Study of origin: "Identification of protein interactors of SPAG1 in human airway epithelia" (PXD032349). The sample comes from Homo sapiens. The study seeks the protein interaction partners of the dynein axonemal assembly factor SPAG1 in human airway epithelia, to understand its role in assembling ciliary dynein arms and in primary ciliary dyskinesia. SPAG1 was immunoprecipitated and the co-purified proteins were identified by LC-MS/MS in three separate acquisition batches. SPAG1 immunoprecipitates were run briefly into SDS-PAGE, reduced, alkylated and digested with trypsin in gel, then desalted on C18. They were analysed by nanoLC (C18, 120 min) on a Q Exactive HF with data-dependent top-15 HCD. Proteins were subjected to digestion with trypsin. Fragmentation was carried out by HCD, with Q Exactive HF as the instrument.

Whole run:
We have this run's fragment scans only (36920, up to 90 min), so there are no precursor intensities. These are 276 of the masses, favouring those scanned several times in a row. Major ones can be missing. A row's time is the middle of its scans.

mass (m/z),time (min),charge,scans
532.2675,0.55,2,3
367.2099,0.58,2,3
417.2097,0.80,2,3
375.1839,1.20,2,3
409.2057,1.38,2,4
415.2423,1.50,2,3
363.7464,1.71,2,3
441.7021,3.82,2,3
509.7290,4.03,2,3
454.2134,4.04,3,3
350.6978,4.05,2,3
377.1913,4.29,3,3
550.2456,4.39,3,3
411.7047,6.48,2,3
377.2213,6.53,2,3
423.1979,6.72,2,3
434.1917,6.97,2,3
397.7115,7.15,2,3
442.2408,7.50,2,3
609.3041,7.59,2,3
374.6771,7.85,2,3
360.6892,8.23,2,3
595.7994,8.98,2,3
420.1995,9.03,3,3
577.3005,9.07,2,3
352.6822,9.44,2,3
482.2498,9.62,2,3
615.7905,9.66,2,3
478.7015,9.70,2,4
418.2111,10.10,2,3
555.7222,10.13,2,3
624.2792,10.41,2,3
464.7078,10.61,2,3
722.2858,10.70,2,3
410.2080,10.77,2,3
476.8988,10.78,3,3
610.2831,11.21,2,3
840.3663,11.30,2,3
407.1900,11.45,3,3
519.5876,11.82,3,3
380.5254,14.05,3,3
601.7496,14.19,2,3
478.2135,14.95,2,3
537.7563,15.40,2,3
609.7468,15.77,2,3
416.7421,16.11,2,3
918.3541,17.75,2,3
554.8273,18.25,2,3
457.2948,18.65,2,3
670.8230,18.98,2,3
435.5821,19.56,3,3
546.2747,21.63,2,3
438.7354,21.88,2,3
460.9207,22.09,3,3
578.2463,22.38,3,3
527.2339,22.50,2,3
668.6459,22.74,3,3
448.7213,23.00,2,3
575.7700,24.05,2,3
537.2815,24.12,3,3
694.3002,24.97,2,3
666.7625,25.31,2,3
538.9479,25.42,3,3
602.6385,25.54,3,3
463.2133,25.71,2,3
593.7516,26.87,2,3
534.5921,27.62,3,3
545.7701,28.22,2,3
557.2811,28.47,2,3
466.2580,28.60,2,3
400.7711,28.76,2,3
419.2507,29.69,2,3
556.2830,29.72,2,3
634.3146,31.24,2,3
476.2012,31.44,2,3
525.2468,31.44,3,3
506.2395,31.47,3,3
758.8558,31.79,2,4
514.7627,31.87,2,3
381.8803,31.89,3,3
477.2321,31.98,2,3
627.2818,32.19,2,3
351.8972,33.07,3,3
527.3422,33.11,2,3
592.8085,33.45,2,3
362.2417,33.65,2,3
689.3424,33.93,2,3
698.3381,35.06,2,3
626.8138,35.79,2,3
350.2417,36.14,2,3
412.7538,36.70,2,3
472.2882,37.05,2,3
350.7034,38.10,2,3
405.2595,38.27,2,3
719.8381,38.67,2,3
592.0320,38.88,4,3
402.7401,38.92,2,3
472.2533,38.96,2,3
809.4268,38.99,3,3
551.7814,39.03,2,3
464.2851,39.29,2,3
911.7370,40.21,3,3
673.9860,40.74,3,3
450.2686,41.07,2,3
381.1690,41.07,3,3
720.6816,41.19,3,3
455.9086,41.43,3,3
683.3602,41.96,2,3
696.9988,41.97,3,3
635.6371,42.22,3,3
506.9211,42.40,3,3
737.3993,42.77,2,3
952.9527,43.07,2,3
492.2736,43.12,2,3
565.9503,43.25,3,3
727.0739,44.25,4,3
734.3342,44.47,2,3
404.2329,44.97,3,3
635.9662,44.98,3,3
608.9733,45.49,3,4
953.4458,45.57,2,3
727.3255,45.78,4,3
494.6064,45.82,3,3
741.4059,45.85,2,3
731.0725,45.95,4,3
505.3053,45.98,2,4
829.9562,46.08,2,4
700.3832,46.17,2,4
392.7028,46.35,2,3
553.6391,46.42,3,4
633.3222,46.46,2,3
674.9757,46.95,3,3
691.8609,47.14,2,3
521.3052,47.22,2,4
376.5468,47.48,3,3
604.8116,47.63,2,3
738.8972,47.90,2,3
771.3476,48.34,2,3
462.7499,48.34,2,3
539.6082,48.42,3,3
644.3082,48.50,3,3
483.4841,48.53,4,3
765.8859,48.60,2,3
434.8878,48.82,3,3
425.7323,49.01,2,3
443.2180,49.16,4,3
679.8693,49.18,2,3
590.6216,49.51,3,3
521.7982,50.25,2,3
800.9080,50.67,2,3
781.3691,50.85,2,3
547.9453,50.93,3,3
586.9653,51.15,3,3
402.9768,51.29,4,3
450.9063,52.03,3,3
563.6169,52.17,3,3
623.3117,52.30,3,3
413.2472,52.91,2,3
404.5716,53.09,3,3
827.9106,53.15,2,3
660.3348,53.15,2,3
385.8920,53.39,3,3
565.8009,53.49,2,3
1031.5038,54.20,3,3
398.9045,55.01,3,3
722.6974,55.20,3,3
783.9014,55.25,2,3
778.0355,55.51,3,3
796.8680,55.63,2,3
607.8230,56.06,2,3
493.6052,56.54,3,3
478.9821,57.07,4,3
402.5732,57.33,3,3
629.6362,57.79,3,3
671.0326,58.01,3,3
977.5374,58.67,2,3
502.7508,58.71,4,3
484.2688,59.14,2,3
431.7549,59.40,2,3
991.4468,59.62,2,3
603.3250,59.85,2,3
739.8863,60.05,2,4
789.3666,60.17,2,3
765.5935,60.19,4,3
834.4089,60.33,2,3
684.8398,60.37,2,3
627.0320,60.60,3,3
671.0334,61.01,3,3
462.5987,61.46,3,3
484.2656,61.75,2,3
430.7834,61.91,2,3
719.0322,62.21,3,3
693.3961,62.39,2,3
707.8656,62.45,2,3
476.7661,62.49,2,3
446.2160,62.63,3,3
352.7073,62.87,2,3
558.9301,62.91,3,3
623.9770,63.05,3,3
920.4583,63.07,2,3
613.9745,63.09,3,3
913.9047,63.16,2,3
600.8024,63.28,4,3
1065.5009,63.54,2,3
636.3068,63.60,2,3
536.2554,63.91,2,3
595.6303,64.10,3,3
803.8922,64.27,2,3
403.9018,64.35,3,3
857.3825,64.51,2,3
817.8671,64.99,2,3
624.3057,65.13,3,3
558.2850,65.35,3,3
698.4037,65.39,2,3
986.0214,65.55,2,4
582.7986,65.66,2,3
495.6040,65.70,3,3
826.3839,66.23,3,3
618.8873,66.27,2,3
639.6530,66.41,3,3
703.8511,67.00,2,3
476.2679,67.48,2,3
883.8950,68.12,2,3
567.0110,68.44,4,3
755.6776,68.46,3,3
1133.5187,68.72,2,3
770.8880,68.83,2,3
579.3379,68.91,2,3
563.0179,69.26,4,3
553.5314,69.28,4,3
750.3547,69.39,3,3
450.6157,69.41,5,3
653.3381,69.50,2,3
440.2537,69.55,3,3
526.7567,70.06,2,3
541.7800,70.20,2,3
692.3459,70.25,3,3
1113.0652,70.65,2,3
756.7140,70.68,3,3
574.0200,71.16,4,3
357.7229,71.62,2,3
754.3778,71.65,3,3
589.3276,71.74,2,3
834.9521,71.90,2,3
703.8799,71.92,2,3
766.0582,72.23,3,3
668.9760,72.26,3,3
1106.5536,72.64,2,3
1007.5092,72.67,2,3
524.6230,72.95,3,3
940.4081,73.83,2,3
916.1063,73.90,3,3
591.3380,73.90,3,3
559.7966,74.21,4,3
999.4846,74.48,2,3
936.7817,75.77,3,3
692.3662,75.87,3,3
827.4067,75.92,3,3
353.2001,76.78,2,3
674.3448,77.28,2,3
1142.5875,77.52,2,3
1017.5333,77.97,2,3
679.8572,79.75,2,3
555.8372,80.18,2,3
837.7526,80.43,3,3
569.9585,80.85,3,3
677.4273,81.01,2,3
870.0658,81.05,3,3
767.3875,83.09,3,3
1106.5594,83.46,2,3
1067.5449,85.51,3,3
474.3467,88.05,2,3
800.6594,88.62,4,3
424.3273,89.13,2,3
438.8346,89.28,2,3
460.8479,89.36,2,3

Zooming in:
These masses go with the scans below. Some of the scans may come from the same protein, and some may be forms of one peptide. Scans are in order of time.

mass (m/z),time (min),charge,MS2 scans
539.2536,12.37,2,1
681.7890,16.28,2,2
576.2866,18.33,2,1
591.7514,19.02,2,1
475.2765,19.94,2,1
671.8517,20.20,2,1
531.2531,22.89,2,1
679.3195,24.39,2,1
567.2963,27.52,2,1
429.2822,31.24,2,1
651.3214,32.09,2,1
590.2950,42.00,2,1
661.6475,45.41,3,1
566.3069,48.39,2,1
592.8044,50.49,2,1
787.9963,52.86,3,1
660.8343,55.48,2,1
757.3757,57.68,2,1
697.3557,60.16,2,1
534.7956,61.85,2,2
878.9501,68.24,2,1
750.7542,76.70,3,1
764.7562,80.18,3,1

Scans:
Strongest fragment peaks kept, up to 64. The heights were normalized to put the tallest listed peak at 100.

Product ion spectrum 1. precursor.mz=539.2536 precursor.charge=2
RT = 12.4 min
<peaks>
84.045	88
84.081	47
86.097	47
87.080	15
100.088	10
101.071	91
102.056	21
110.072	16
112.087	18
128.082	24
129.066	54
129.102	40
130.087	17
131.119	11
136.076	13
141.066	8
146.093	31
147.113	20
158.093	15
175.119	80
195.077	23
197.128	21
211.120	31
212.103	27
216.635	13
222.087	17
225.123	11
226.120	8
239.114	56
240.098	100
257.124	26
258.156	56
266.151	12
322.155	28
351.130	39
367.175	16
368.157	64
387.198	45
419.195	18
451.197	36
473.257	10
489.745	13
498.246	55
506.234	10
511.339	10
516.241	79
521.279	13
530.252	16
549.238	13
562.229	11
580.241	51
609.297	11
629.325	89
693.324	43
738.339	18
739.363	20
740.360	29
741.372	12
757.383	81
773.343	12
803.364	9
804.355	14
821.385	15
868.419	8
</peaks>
Fragment annotation: 175.119 -> y1; 322.155 -> y2; 451.197 -> y3; 580.241 -> y4; 693.324 -> y5; 821.385 -> y6; 257.124 -> b2; 158.093 -> y1-17; 258.156 -> y2-64; 387.198 -> y3-64; 516.241 -> y4-64; 562.229 -> y4-18; 629.325 -> y5-64; 757.383 -> y6-64; 803.364 -> y6-18; 804.355 -> y6-17; 239.114 -> b2-18; 240.098 -> b2-17; 367.175 -> b3-18; 368.157 -> b3-17; 609.297 -> b5-18; 738.339 -> b6-18; 101.071 -> a1; 530.252 -> precursor-18^2+; 84.045 -> immonium E-18; 86.097 -> immonium L/I; 102.056 -> immonium E; 112.087 -> immonium R-17
Peptide call: QQQLEEM[+15.9949]R
ID confidence: almost certain
From: Afadin (AFDN, P55196)

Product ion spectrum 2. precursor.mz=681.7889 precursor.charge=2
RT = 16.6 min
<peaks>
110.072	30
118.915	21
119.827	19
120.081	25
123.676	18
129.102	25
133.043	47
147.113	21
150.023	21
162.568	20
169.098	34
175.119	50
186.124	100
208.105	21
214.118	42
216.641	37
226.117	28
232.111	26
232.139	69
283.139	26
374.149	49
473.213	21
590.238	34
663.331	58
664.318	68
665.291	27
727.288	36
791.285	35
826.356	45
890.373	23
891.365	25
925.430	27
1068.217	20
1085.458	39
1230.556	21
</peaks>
Fragment annotation: 175.119 -> y1; 232.139 -> y2; 791.285 -> y6; 890.373 -> y7; 214.118 -> b2; 374.149 -> b3; 473.213 -> b4; 590.238 -> y5-64; 727.288 -> y6-64; 826.356 -> y7-64; 925.430 -> y8-64; 1085.458 -> y9-64; 186.124 -> a2; 110.072 -> immonium H; 133.043 -> immonium C(cam)
Peptide call: NVC[+57.0215]VVHC[+57.0215]M[+15.9949]DGR
ID confidence: almost certain
From: Cyclin-G-associated kinase (GAK, O14976)

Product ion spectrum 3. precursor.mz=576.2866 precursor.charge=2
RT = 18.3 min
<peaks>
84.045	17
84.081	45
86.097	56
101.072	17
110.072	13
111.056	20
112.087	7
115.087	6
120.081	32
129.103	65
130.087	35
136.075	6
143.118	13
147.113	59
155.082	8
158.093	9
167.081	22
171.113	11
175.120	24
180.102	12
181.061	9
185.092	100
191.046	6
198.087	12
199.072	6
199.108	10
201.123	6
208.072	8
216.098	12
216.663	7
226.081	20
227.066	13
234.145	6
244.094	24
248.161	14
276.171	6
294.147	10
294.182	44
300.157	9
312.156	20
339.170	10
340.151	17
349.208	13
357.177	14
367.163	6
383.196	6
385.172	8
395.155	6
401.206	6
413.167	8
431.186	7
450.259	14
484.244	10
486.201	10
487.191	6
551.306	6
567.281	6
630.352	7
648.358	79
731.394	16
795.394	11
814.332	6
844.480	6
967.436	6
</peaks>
Fragment annotation: 147.113 -> y1; 248.161 -> y2; 349.208 -> y3; 450.259 -> y4; 551.306 -> y5; 648.358 -> y6; 795.394 -> y7; 244.094 -> b2; 357.177 -> b3; 129.103 -> y1-18; 130.087 -> y1-17; 630.352 -> y6-18; 731.394 -> y7-64; 844.480 -> y8-64; 226.081 -> b2-18; 227.066 -> b2-17; 339.170 -> b3-18; 340.151 -> b3-17; 486.201 -> b4-18; 487.191 -> b4-17; 101.072 -> a1; 216.098 -> a2; 567.281 -> precursor-18^2+; 171.113 -> internal-PT-28; 199.108 -> internal-PT; 300.157 -> internal-PTT; 401.206 -> internal-PTTT; 84.045 -> immonium Q-17; 84.081 -> immonium K-17; 86.097 -> immonium L/I
Peptide call: QDIM[+15.9949]PTTTTK
ID confidence: almost certain
From: Stonin-2 (STON2, Q8WXE9)

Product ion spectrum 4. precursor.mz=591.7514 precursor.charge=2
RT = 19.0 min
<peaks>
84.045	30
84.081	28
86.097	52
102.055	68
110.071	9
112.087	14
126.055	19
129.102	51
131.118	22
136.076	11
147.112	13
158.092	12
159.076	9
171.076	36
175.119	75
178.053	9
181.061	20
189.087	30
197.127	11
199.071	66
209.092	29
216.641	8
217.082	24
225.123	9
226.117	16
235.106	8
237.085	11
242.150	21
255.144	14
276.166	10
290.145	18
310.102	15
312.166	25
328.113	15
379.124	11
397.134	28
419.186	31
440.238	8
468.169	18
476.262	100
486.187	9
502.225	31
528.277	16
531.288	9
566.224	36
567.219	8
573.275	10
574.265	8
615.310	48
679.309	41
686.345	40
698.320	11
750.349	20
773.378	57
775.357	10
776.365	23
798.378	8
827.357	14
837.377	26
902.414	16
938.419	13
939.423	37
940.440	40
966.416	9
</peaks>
Fragment annotation: 175.119 -> y1; 290.145 -> y2; 419.186 -> y3; 566.224 -> y4; 679.309 -> y5; 750.349 -> y6; 837.377 -> y7; 966.416 -> y8; 217.082 -> b2; 158.092 -> y1-17; 502.225 -> y4-64; 615.310 -> y5-64; 686.345 -> y6-64; 773.378 -> y7-64; 199.071 -> b2-18; 328.113 -> b3-18; 486.187 -> b5-18; 102.055 -> a1; 189.087 -> a2; 84.045 -> immonium E-18; 86.097 -> immonium L/I; 112.087 -> immonium R-17
Peptide call: ESESALM[+15.9949]EDR
ID confidence: almost certain
From: Cyclin-G-associated kinase (GAK, O14976)

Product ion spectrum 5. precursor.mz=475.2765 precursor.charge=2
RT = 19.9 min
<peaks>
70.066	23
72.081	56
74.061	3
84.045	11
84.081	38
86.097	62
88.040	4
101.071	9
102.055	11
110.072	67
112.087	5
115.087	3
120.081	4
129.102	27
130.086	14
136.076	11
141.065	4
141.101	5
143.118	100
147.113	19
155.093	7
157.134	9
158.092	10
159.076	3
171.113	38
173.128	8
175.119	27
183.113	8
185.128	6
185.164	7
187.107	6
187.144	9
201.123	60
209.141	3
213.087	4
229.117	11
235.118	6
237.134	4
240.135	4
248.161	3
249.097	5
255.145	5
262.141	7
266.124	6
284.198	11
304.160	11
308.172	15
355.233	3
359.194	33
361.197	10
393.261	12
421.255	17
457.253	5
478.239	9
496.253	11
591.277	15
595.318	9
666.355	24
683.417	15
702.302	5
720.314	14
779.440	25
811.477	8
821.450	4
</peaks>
Fragment annotation: 147.113 -> y1; 262.141 -> y2; 359.194 -> y3; 496.253 -> y4; 595.318 -> y5; 666.355 -> y6; 779.440 -> y7; 171.113 -> b2; 284.198 -> b3; 355.233 -> b4; 129.102 -> y1-18; 130.086 -> y1-17; 478.239 -> y4-18; 143.118 -> a2; 157.134 -> internal-LA-28; 185.128 -> internal-LA; 209.141 -> internal-VH-28; 213.087 -> internal-PD; 235.118 -> internal-HP; 237.134 -> internal-VH; 308.172 -> internal-AVH; 421.255 -> internal-LAVH; 70.066 -> immonium P; 72.081 -> immonium V; 84.081 -> immonium K-17; 86.097 -> immonium L/I; 88.040 -> immonium D; 110.072 -> immonium H
Peptide call: AVLAVHPDK
ID confidence: almost certain
From: Cyclin-G-associated kinase (GAK, O14976)

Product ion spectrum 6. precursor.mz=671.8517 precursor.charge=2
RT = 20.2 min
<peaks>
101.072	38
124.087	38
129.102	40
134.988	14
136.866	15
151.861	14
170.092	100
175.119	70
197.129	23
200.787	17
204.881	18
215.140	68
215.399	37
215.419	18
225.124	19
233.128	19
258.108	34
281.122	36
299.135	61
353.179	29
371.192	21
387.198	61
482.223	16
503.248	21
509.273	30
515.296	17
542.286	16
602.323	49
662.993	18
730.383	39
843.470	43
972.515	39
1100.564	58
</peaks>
Fragment annotation: 175.119 -> y1; 387.198 -> y3; 515.296 -> y4; 602.323 -> y5; 730.383 -> y6; 843.470 -> y7; 972.515 -> y8; 1100.564 -> y9; 371.192 -> b3; 225.124 -> b2-18; 353.179 -> b3-18; 482.223 -> b4-18; 215.140 -> a2; 258.108 -> internal-QE; 101.072 -> immonium Q
Peptide call: EIQELQSKPDR
ID confidence: almost certain
From: Afadin (AFDN, P55196)

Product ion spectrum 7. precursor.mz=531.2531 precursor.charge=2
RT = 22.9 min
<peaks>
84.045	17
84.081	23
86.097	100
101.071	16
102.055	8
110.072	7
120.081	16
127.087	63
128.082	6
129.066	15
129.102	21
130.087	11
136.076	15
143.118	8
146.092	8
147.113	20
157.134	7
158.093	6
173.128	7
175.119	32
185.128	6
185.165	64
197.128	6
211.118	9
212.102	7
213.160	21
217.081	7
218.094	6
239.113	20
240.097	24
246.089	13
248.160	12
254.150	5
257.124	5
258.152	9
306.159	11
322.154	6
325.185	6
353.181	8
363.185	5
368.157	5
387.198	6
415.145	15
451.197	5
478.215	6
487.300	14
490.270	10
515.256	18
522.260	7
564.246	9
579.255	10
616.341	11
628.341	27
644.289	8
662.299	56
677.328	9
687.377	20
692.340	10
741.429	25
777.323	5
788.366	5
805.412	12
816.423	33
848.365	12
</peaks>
Relative to scan 1, this peptide measures about 16.00 Da lighter. The peaks in common include scan 1's b2 and y1. Shifted by that mass: scan 1's y2 to 306.159, y4 to 564.246, y5 to 677.328.
Fragment annotation: 175.119 -> y1; 306.159 -> y2; 564.246 -> y4; 677.328 -> y5; 257.124 -> b2; 158.093 -> y1-17; 788.366 -> y6-17; 239.113 -> b2-18; 240.097 -> b2-17; 368.157 -> b3-17; 101.071 -> a1; 84.045 -> immonium E-18; 86.097 -> immonium L/I; 102.055 -> immonium E
Peptide call: QQQLEEMR
ID confidence: highly likely
From: Afadin (AFDN, P55196)
Likely co-fragmented peptide: VLADPSDDTK, charge 2, m/z 530.76; its peaks: 147.113 -> y1; 213.160 -> b2; 248.160 -> y2; 363.185 -> y3; 478.215 -> y4; 662.299 -> y6; 777.323 -> y7; 848.365 -> y8

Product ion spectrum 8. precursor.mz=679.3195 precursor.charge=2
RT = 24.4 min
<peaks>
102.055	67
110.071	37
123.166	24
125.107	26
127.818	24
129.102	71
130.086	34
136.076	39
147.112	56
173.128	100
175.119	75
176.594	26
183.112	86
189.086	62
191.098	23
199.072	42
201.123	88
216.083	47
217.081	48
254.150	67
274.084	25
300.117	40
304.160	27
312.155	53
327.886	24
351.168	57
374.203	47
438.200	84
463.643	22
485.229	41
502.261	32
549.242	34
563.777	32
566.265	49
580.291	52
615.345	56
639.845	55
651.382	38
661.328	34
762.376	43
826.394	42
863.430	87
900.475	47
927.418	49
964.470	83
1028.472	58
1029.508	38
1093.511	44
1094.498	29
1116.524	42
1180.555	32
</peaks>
Fragment annotation: 147.112 -> y1; 351.168 -> y3; 438.200 -> y4; 566.265 -> y5; 927.418 -> y8; 1028.472 -> y9; 201.123 -> b2; 129.102 -> y1-18; 130.086 -> y1-17; 374.203 -> y4-64; 502.261 -> y5-64; 615.345 -> y6-64; 661.328 -> y6-18; 762.376 -> y7-64; 863.430 -> y8-64; 964.470 -> y9-64; 1093.511 -> y10-64; 1180.555 -> y11-64; 183.112 -> b2-18; 312.155 -> b3-18; 173.128 -> a2; 102.055 -> immonium E
Peptide call: ISETTM[+15.9949]LQSGM[+15.9949]K
ID confidence: almost certain
From: Afadin (AFDN, P55196)

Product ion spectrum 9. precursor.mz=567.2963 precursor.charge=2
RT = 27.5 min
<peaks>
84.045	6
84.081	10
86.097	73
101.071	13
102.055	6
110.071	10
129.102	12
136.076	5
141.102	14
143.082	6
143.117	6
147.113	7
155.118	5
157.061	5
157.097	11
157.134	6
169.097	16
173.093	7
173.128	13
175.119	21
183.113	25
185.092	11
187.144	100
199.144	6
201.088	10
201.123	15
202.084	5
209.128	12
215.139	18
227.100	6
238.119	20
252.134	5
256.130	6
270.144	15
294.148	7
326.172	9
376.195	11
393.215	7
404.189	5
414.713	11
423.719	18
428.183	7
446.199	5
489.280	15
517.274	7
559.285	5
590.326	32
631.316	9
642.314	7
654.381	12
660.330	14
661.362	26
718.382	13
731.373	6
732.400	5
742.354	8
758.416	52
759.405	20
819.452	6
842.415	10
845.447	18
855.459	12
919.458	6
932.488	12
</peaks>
Fragment annotation: 147.113 -> y1; 294.148 -> y2; 393.215 -> y3; 718.382 -> y6; 919.458 -> y8; 215.139 -> b2; 642.314 -> b6; 129.102 -> y1-18; 376.195 -> y3-17; 654.381 -> y6-64; 855.459 -> y8-64; 187.144 -> a2; 326.172 -> internal-PEV; 84.045 -> immonium E-18; 84.081 -> immonium K-17; 86.097 -> immonium L/I; 102.055 -> immonium E
Peptide call: TISNPEVVM[+15.9949]K
ID confidence: almost certain
From: Afadin (AFDN, P55196)

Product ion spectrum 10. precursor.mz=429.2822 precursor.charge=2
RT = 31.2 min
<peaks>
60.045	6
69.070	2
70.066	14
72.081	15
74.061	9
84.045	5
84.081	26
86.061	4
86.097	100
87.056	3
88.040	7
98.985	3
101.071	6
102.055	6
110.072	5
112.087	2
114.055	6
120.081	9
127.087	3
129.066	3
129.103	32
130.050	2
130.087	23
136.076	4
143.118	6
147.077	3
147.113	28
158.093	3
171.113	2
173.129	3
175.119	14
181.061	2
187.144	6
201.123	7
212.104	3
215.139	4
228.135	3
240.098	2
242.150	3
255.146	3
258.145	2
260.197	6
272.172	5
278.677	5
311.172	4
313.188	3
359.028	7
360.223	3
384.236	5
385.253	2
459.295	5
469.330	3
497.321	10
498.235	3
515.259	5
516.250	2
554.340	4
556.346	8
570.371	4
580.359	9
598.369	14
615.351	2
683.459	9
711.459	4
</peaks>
Fragment annotation: 147.113 -> y1; 260.197 -> y2; 228.135 -> b2; 384.236 -> b3; 497.321 -> b4; 598.369 -> b5; 711.459 -> b6; 129.103 -> y1-18; 130.087 -> y1-17; 580.359 -> b5-18; 570.371 -> a5; 683.459 -> a6; 74.061 -> immonium T; 84.081 -> immonium K-17; 86.097 -> immonium L/I; 112.087 -> immonium R-17
Peptide call: [+42.0106]-GKRLTLK
ID confidence: highly likely
From: DNA repair protein REV1 (REV1, Q9UBZ9)

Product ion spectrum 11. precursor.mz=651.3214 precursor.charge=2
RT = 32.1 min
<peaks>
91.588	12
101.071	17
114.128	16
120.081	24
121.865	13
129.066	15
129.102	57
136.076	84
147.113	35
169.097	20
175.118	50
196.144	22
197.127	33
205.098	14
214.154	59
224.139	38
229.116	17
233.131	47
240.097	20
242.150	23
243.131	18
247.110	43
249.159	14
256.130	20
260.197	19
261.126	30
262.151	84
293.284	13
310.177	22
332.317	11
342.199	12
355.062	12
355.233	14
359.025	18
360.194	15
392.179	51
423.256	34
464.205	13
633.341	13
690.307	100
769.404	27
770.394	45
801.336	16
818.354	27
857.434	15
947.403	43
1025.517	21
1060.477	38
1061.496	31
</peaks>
Fragment annotation: 175.118 -> y1; 262.151 -> y2; 464.205 -> y4; 690.307 -> y6; 818.354 -> y7; 947.403 -> y8; 1060.477 -> y9; 242.150 -> b2; 355.233 -> b3; 801.336 -> y7-17; 224.139 -> b2-18; 101.071 -> a1; 214.154 -> a2
Peptide call: QLLEQPESDSR
ID confidence: almost certain
From: Utrophin (UTRN, P46939)

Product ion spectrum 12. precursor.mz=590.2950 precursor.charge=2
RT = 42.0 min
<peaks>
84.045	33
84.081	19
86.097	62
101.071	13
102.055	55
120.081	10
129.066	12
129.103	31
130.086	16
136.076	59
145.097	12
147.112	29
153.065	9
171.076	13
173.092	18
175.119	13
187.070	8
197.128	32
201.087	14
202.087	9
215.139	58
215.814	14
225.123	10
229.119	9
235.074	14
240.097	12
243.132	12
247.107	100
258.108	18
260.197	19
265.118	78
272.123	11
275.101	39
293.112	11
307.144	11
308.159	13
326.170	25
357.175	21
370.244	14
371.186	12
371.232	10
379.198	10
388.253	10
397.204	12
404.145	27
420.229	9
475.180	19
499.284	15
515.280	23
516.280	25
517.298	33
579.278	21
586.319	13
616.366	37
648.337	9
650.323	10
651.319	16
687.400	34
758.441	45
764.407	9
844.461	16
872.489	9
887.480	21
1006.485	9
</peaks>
Fragment annotation: 147.112 -> y1; 260.197 -> y2; 388.253 -> y3; 517.298 -> y4; 616.366 -> y5; 687.400 -> y6; 758.441 -> y7; 887.480 -> y8; 293.112 -> b2; 129.103 -> y1-18; 130.086 -> y1-17; 370.244 -> y3-18; 371.232 -> y3-17; 499.284 -> y4-18; 275.101 -> b2-18; 404.145 -> b3-18; 475.180 -> b4-18; 102.055 -> a1; 265.118 -> a2; 173.092 -> internal-EA-28; 201.087 -> internal-EA; 229.119 -> internal-VE; 240.097 -> internal-EQ-18; 258.108 -> internal-EQ; 272.123 -> internal-EAA; 357.175 -> internal-VEQ; 84.045 -> immonium E-18; 84.081 -> immonium K-17; 86.097 -> immonium L/I; 101.071 -> immonium Q; 136.076 -> immonium Y
Peptide call: EYEAAVEQLK
ID confidence: highly likely
From: ATPase family AAA domain-containing protein 3A (ATAD3A, Q9NVI7) (or a close relative)

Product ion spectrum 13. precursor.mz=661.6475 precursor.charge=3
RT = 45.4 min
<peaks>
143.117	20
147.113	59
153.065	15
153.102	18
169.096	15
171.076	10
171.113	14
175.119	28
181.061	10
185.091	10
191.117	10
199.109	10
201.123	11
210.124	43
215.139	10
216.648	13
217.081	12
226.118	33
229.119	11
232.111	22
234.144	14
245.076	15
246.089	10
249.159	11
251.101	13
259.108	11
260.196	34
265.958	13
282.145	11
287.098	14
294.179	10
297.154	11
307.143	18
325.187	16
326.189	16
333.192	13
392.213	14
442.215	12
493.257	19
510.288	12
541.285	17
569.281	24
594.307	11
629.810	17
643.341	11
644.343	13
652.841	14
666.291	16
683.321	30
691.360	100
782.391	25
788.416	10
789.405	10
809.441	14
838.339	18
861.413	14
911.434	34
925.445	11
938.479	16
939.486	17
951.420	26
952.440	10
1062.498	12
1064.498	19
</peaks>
Fragment annotation: 147.113 -> y1; 234.144 -> y2; 392.213 -> y4; 493.257 -> y5; 594.307 -> y6; 691.360 -> y7; 569.281 -> b5; 683.321 -> b6; 782.391 -> b7; 911.434 -> b8; 666.291 -> b6-17; 191.117 -> a2; 541.285 -> a5
Peptide call: FANHVNVEFSM[+15.9949]PTTSASK
ID confidence: almost certain
From: Stonin-2 (STON2, Q8WXE9)

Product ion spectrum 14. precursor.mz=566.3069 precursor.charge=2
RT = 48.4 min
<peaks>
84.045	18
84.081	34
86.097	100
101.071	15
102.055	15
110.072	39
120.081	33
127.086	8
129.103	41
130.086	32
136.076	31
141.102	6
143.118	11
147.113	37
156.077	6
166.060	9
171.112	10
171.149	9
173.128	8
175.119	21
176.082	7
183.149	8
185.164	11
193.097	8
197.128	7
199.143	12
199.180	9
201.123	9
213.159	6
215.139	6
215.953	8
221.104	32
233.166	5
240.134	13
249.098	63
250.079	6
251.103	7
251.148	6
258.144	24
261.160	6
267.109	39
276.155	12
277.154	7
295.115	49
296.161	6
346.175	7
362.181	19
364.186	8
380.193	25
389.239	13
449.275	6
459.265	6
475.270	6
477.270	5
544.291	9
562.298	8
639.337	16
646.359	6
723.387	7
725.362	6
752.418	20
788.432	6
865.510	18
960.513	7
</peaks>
Fragment annotation: 147.113 -> y1; 276.155 -> y2; 389.239 -> y3; 639.337 -> y5; 752.418 -> y6; 865.510 -> y7; 267.109 -> b2; 380.193 -> b3; 129.103 -> y1-18; 130.086 -> y1-17; 258.144 -> y2-18; 249.098 -> b2-18; 362.181 -> b3-18; 475.270 -> b4-18; 562.298 -> b5-18; 725.362 -> b6-18; 102.055 -> a1; 173.128 -> internal-LS-28; 201.123 -> internal-LS; 251.103 -> internal-SY; 251.148 -> internal-HL; 277.154 -> internal-YL; 346.175 -> internal-LSY-18; 364.186 -> internal-LSY; 477.270 -> internal-LLSY; 84.045 -> immonium E-18; 84.081 -> immonium K-17; 86.097 -> immonium L/I; 110.072 -> immonium H; 136.076 -> immonium Y
Peptide call: EHLLSYLEK
ID confidence: almost certain
From: Tropomodulin-3 (TMOD3, Q9NYL9)

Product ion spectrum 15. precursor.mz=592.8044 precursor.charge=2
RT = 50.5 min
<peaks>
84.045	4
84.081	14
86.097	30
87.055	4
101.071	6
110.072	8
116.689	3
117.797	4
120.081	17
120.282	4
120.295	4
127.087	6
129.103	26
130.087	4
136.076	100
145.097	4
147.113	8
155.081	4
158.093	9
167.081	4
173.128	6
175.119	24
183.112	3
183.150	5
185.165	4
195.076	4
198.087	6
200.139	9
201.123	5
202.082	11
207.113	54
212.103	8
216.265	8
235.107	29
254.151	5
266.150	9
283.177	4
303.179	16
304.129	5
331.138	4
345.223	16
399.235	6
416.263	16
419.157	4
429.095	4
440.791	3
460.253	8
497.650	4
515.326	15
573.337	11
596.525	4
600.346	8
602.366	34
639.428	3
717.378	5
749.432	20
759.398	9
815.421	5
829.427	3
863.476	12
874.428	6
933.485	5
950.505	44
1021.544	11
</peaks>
Fragment annotation: 175.119 -> y1; 303.179 -> y3; 416.263 -> y4; 515.326 -> y5; 602.366 -> y6; 749.432 -> y7; 863.476 -> y8; 950.505 -> y9; 1021.544 -> y10; 235.107 -> b2; 158.093 -> y1-17; 399.235 -> y4-17; 933.485 -> y9-17; 304.129 -> b3-18; 419.157 -> b4-17; 207.113 -> a2; 202.082 -> internal-SN; 86.097 -> immonium L/I; 87.055 -> immonium N; 120.081 -> immonium F; 136.076 -> immonium Y
Peptide call: YASNFSVIGAR
ID confidence: almost certain
From: Cyclin-G-associated kinase (GAK, O14976)

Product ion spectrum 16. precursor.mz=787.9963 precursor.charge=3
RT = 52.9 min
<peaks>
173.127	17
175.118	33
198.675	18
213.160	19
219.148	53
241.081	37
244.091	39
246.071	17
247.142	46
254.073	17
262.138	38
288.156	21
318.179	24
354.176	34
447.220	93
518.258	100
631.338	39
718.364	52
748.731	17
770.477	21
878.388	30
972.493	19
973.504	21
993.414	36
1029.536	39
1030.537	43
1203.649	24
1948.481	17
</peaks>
Fragment annotation: 262.138 -> y2; 447.220 -> y4; 518.258 -> y5; 631.338 -> y6; 718.364 -> y7; 878.388 -> y8; 993.414 -> y9; 247.142 -> b2; 318.179 -> b3; 219.148 -> a2; 244.091 -> internal-NE
Peptide call: FVAYNEEEEEEDC[+57.0215]SLAGQDK
ID confidence: highly likely
From: a variant or close relative of Afadin (AFDN, P55196)

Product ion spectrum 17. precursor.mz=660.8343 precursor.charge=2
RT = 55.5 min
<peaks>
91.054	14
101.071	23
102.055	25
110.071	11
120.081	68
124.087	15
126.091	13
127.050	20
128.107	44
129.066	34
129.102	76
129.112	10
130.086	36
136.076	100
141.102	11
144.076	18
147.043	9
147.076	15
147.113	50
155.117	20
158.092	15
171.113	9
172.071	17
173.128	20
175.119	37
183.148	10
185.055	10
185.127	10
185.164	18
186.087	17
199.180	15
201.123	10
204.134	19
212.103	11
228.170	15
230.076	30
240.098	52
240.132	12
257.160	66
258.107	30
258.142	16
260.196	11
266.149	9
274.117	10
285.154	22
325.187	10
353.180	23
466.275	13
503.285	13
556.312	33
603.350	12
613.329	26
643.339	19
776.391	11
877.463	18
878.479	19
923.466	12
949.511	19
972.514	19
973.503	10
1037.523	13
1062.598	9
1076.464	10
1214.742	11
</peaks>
Fragment annotation: 147.113 -> y1; 204.134 -> y2; 556.312 -> y6; 613.329 -> y7; 776.391 -> y8; 172.071 -> b1; 285.154 -> b2; 129.102 -> y1-18; 130.086 -> y1-17; 972.514 -> y10-64; 144.076 -> a1; 257.160 -> a2; 353.180 -> internal-PPGT; 136.076 -> immonium Y
Peptide call: [+57.0215]-NILM[+15.9949]YGPPGTGK
ID confidence: highly likely
From: ATPase family AAA domain-containing protein 3A (ATAD3A, Q9NVI7)

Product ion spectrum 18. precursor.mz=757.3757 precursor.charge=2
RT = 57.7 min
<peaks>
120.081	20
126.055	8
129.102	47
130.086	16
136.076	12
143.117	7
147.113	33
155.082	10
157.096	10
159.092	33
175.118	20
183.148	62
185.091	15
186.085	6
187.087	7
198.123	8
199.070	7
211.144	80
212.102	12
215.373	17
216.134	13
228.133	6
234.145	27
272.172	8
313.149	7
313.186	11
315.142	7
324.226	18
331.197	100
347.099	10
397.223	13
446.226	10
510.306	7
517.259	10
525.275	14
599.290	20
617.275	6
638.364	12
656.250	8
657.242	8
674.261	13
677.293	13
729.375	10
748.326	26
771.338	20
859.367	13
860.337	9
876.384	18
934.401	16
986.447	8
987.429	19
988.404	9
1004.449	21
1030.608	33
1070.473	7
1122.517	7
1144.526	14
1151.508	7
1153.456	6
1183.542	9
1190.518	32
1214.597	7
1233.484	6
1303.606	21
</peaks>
Fragment annotation: 147.113 -> y1; 234.145 -> y2; 331.197 -> y3; 446.226 -> y4; 517.259 -> y5; 677.293 -> y6; 748.326 -> y7; 876.384 -> y8; 1004.449 -> y9; 1190.518 -> y10; 1303.606 -> y11; 211.144 -> b2; 324.226 -> b3; 510.306 -> b4; 638.364 -> b5; 1183.542 -> b10; 129.102 -> y1-18; 130.086 -> y1-17; 216.134 -> y2-18; 313.186 -> y3-18; 859.367 -> y8-17; 986.447 -> y9-18; 987.429 -> y9-17; 183.148 -> a2; 157.096 -> internal-PS-28; 185.091 -> internal-PS; 315.142 -> internal-WQ; 347.099 -> internal-C[+57.0215]AD; 397.223 -> internal-PLW; 159.092 -> immonium W
Peptide call: LPLWQQAC[+57.0215]ADPSK
ID confidence: almost certain
From: BAR/IMD domain-containing adapter protein 2 (BAIAP2, Q9UQB8)

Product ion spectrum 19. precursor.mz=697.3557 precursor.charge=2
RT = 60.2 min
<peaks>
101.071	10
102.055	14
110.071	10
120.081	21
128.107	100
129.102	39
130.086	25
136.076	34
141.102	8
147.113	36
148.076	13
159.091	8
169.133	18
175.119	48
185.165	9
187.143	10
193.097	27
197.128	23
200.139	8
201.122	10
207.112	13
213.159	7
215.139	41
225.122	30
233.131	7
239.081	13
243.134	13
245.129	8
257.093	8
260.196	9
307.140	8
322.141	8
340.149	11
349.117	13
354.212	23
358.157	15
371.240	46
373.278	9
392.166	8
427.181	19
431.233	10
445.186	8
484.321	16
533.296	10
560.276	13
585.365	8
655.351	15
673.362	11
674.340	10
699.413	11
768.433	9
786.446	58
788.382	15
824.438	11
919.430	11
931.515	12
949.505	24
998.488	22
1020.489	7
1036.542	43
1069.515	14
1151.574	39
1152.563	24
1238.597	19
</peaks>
Fragment annotation: 175.119 -> y1; 371.240 -> y3; 484.321 -> y4; 585.365 -> y5; 699.413 -> y6; 786.446 -> y7; 949.505 -> y8; 1036.542 -> y9; 1151.574 -> y10; 1238.597 -> y11; 243.134 -> b2; 358.157 -> b3; 354.212 -> y3-17; 768.433 -> y7-18; 225.122 -> b2-18; 340.149 -> b3-18; 427.181 -> b4-18; 128.107 -> a1; 215.139 -> a2; 169.133 -> internal-PV-28; 197.128 -> internal-PV; 136.076 -> immonium Y
Peptide call: [+42.0106]-LSDSYSNTLPVR
ID confidence: highly likely
From: BAR/IMD domain-containing adapter protein 2 (BAIAP2, Q9UQB8)

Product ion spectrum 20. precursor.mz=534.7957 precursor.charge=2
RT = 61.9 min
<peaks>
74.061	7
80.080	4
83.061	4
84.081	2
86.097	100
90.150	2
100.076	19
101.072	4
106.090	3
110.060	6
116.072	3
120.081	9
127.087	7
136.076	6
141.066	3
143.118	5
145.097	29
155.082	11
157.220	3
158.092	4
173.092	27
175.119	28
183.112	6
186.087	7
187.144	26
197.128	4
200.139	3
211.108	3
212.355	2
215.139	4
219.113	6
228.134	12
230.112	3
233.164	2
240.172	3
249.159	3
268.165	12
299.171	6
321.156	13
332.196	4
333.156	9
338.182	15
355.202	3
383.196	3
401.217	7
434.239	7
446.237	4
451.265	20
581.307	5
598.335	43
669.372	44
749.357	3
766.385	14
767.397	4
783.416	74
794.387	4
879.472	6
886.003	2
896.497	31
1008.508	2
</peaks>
Fragment annotation: 175.119 -> y1; 338.182 -> y2; 451.265 -> y3; 598.335 -> y4; 669.372 -> y5; 783.416 -> y6; 896.497 -> y7; 173.092 -> b2; 158.092 -> y1-17; 321.156 -> y2-17; 434.239 -> y3-17; 581.307 -> y4-17; 766.385 -> y6-17; 879.472 -> y7-17; 155.082 -> b2-18; 268.165 -> b3-18; 383.196 -> b4-17; 145.097 -> a2; 186.087 -> internal-NA; 187.144 -> internal-TL-28; 197.128 -> internal-TL-18; 200.139 -> internal-LN-28; 215.139 -> internal-TL; 219.113 -> internal-AF; 228.134 -> internal-LN; 299.171 -> internal-LNA; 332.196 -> internal-AFL; 333.156 -> internal-NAF; 446.237 -> internal-LNAF; 74.061 -> immonium T; 86.097 -> immonium L/I; 120.081 -> immonium F; 136.076 -> immonium Y
Peptide call: ATLNAFLYR
ID confidence: almost certain
From: ATPase family AAA domain-containing protein 3A (ATAD3A, Q9NVI7) (or a close relative)

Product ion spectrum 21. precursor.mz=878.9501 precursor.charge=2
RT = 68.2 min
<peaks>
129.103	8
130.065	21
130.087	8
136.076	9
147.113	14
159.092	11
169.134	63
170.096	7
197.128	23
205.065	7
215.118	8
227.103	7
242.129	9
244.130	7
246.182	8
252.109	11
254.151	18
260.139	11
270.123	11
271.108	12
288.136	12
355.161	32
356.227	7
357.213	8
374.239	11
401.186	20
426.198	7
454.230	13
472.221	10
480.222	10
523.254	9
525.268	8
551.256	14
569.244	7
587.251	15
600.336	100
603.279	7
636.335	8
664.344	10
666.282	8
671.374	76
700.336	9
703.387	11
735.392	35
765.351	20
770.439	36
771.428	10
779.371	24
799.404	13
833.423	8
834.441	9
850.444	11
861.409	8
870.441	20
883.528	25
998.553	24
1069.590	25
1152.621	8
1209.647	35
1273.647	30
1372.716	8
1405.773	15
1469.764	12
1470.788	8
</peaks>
Fragment annotation: 147.113 -> y1; 246.182 -> y2; 374.239 -> y3; 600.336 -> y5; 671.374 -> y6; 770.439 -> y7; 883.528 -> y8; 998.553 -> y9; 1069.590 -> y10; 1273.647 -> y12; 1372.716 -> y13; 1469.764 -> y14; 735.392 -> y14^2+; 288.136 -> b2; 129.103 -> y1-18; 130.087 -> y1-17; 356.227 -> y3-18; 357.213 -> y3-17; 1152.621 -> y11-64; 1209.647 -> y12-64; 1405.773 -> y14-64; 703.387 -> y14-64^2+; 270.123 -> b2-18; 260.139 -> a2; 870.441 -> precursor-17^2+; 169.134 -> internal-PV-28; 197.128 -> internal-PV; 205.065 -> internal-GM[+15.9949]; 227.103 -> internal-PE; 254.151 -> internal-PVG; 355.161 -> internal-PEQ; 401.186 -> internal-PVGM[+15.9949]; 426.198 -> internal-APEQ; 454.230 -> internal-PEQV; 472.221 -> internal-PVGM[+15.9949]A; 587.251 -> internal-PVGM[+15.9949]AD; 159.092 -> immonium W
Peptide call: WTPVGM[+15.9949]ADLVAPEQVK
ID confidence: almost certain
From: Cyclin-G-associated kinase (GAK, O14976)

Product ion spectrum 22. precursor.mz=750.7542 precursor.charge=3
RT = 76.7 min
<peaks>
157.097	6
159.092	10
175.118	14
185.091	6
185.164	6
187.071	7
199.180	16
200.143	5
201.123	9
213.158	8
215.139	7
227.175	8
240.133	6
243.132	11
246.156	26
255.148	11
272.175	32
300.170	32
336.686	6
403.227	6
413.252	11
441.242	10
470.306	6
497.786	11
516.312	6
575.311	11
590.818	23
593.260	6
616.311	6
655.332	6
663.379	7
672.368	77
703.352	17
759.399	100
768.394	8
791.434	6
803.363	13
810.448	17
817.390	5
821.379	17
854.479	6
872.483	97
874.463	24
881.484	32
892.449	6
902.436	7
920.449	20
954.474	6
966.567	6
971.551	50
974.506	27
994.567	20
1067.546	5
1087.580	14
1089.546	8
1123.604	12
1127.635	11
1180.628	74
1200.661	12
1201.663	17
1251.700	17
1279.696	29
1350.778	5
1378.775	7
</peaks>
Fragment annotation: 175.118 -> y1; 246.156 -> y2; 575.311 -> y5; 672.368 -> y6; 336.686 -> y6^2+; 759.399 -> y7; 872.483 -> y8; 971.551 -> y9; 1127.635 -> y11; 227.175 -> b2; 470.306 -> b4; 810.448 -> b7; 881.484 -> b8; 441.242 -> b8^2+; 994.567 -> b9; 497.786 -> b9^2+; 1123.604 -> b10; 1180.628 -> b11; 590.818 -> b11^2+; 1279.696 -> b12; 1378.775 -> b13; 655.332 -> y6-17; 854.479 -> y8-18; 199.180 -> a2; 966.567 -> a9; 1251.700 -> a12; 1350.778 -> a13; 157.097 -> internal-GV; 185.091 -> internal-SP; 185.164 -> internal-VL-28; 187.071 -> internal-DA; 201.123 -> internal-LS; 213.158 -> internal-VL; 215.139 -> internal-LE-28; 243.132 -> internal-LE
Peptide call: LLSRPQDALEGVVLSPSLEAR
ID confidence: almost certain
From: ATPase family AAA domain-containing protein 3A (ATAD3A, Q9NVI7)
Likely co-fragmented peptide: WLLLTGISAQQNR, charge 2, m/z 750.42; its peaks: 300.170 -> b2; 413.252 -> b3; 616.311 -> y5; 1087.580 -> y10; 1200.661 -> y11

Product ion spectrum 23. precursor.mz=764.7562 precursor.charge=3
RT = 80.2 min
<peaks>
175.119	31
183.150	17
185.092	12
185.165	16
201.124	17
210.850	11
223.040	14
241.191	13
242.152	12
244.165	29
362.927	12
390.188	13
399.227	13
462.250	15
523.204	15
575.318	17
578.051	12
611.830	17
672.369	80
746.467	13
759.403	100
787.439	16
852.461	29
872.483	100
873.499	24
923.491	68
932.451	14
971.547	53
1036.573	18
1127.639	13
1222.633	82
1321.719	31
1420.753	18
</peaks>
Relative to scan 22, the neutral mass is about 42.01 Da heavier. Recurring here: that scan's y1, y5, y6, y7, y8, y9 and y11. Moved by the same mass, divided by the ion's charge: scan 22's b7 to 852.461, b8 to 923.491, b8^2+ to 462.250, b9 to 1036.573, b11 to 1222.633.
Fragment annotation: 175.119 -> y1; 575.318 -> y5; 672.369 -> y6; 759.403 -> y7; 872.483 -> y8; 971.547 -> y9; 1127.639 -> y11; 852.461 -> b7; 923.491 -> b8; 462.250 -> b8^2+; 1036.573 -> b9; 1222.633 -> b11; 611.830 -> b11^2+; 1321.719 -> b12; 1420.753 -> b13; 241.191 -> a2; 185.092 -> internal-SP; 201.124 -> internal-LS; 399.227 -> internal-LEGV
Peptide call: [+42.0106]-LLSRPQDALEGVVLSPSLEAR
ID confidence: more likely than not
From: ATPase family AAA domain-containing protein 3A (ATAD3A, Q9NVI7), if the peptide is right

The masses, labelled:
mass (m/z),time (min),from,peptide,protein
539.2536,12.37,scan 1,QQQLEEM[+15.9949]R,AFDN
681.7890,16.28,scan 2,NVC[+57.0215]VVHC[+57.0215]M[+15.9949]DGR,GAK
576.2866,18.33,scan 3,QDIM[+15.9949]PTTTTK,STON2
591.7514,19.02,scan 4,ESESALM[+15.9949]EDR,GAK
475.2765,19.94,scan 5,AVLAVHPDK,GAK
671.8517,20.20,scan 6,EIQELQSKPDR,AFDN
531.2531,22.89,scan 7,QQQLEEMR,AFDN
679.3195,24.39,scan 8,ISETTM[+15.9949]LQSGM[+15.9949]K,AFDN
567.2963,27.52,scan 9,TISNPEVVM[+15.9949]K,AFDN
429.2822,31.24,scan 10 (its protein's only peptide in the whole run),[+42.0106]-GKRLTLK,REV1 (rests on one peptide)
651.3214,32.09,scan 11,QLLEQPESDSR,UTRN
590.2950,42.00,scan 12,EYEAAVEQLK,ATAD3A (or a close relative)
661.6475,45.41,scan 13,FANHVNVEFSM[+15.9949]PTTSASK,STON2
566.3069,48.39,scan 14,EHLLSYLEK,TMOD3
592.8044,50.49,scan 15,YASNFSVIGAR,GAK
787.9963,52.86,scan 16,FVAYNEEEEEEDC[+57.0215]SLAGQDK,a variant or close relative of AFDN
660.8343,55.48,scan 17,[+57.0215]-NILM[+15.9949]YGPPGTGK,ATAD3A
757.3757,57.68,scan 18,LPLWQQAC[+57.0215]ADPSK,BAIAP2
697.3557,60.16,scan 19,[+42.0106]-LSDSYSNTLPVR,BAIAP2
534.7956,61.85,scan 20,ATLNAFLYR,ATAD3A (or a close relative)
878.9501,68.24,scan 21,WTPVGM[+15.9949]ADLVAPEQVK,GAK
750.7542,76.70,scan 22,LLSRPQDALEGVVLSPSLEAR,ATAD3A
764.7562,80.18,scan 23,[+42.0106]-LLSRPQDALEGVVLSPSLEAR (uncertain),"ATAD3A, if the peptide is right"

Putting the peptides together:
- Scans 1, 6, 7, 8, 9 and 16: 5 peptides of Afadin (AFDN, P55196) or of its close relatives.
- Scans 2, 4, 5, 15 and 21: 5 peptides of Cyclin-G-associated kinase (GAK, O14976). These scans cover residues 502-512, 814-823, 1149-1159, 1249-1264 and 1270-1278 of its 1311 residues.
- Scans 3 and 13: 2 peptides of Stonin-2 (STON2, Q8WXE9). These scans cover residues 629-638 and 827-844 of its 905 residues.
- Scans 12, 17, 20 and 22: 4 peptides of ATPase family AAA domain-containing protein 3A (ATAD3A, Q9NVI7). These scans cover residues 95-104, 307-327, 347-358 and 431-439 of its 586 residues. 2 of the peptides could also come from a close relative. Scan 23 may belong here too.
- Scans 18 and 19: 2 peptides of BAR/IMD domain-containing adapter protein 2 (BAIAP2, Q9UQB8). These scans cover residues 223-235 and 333-344 of its 552 residues.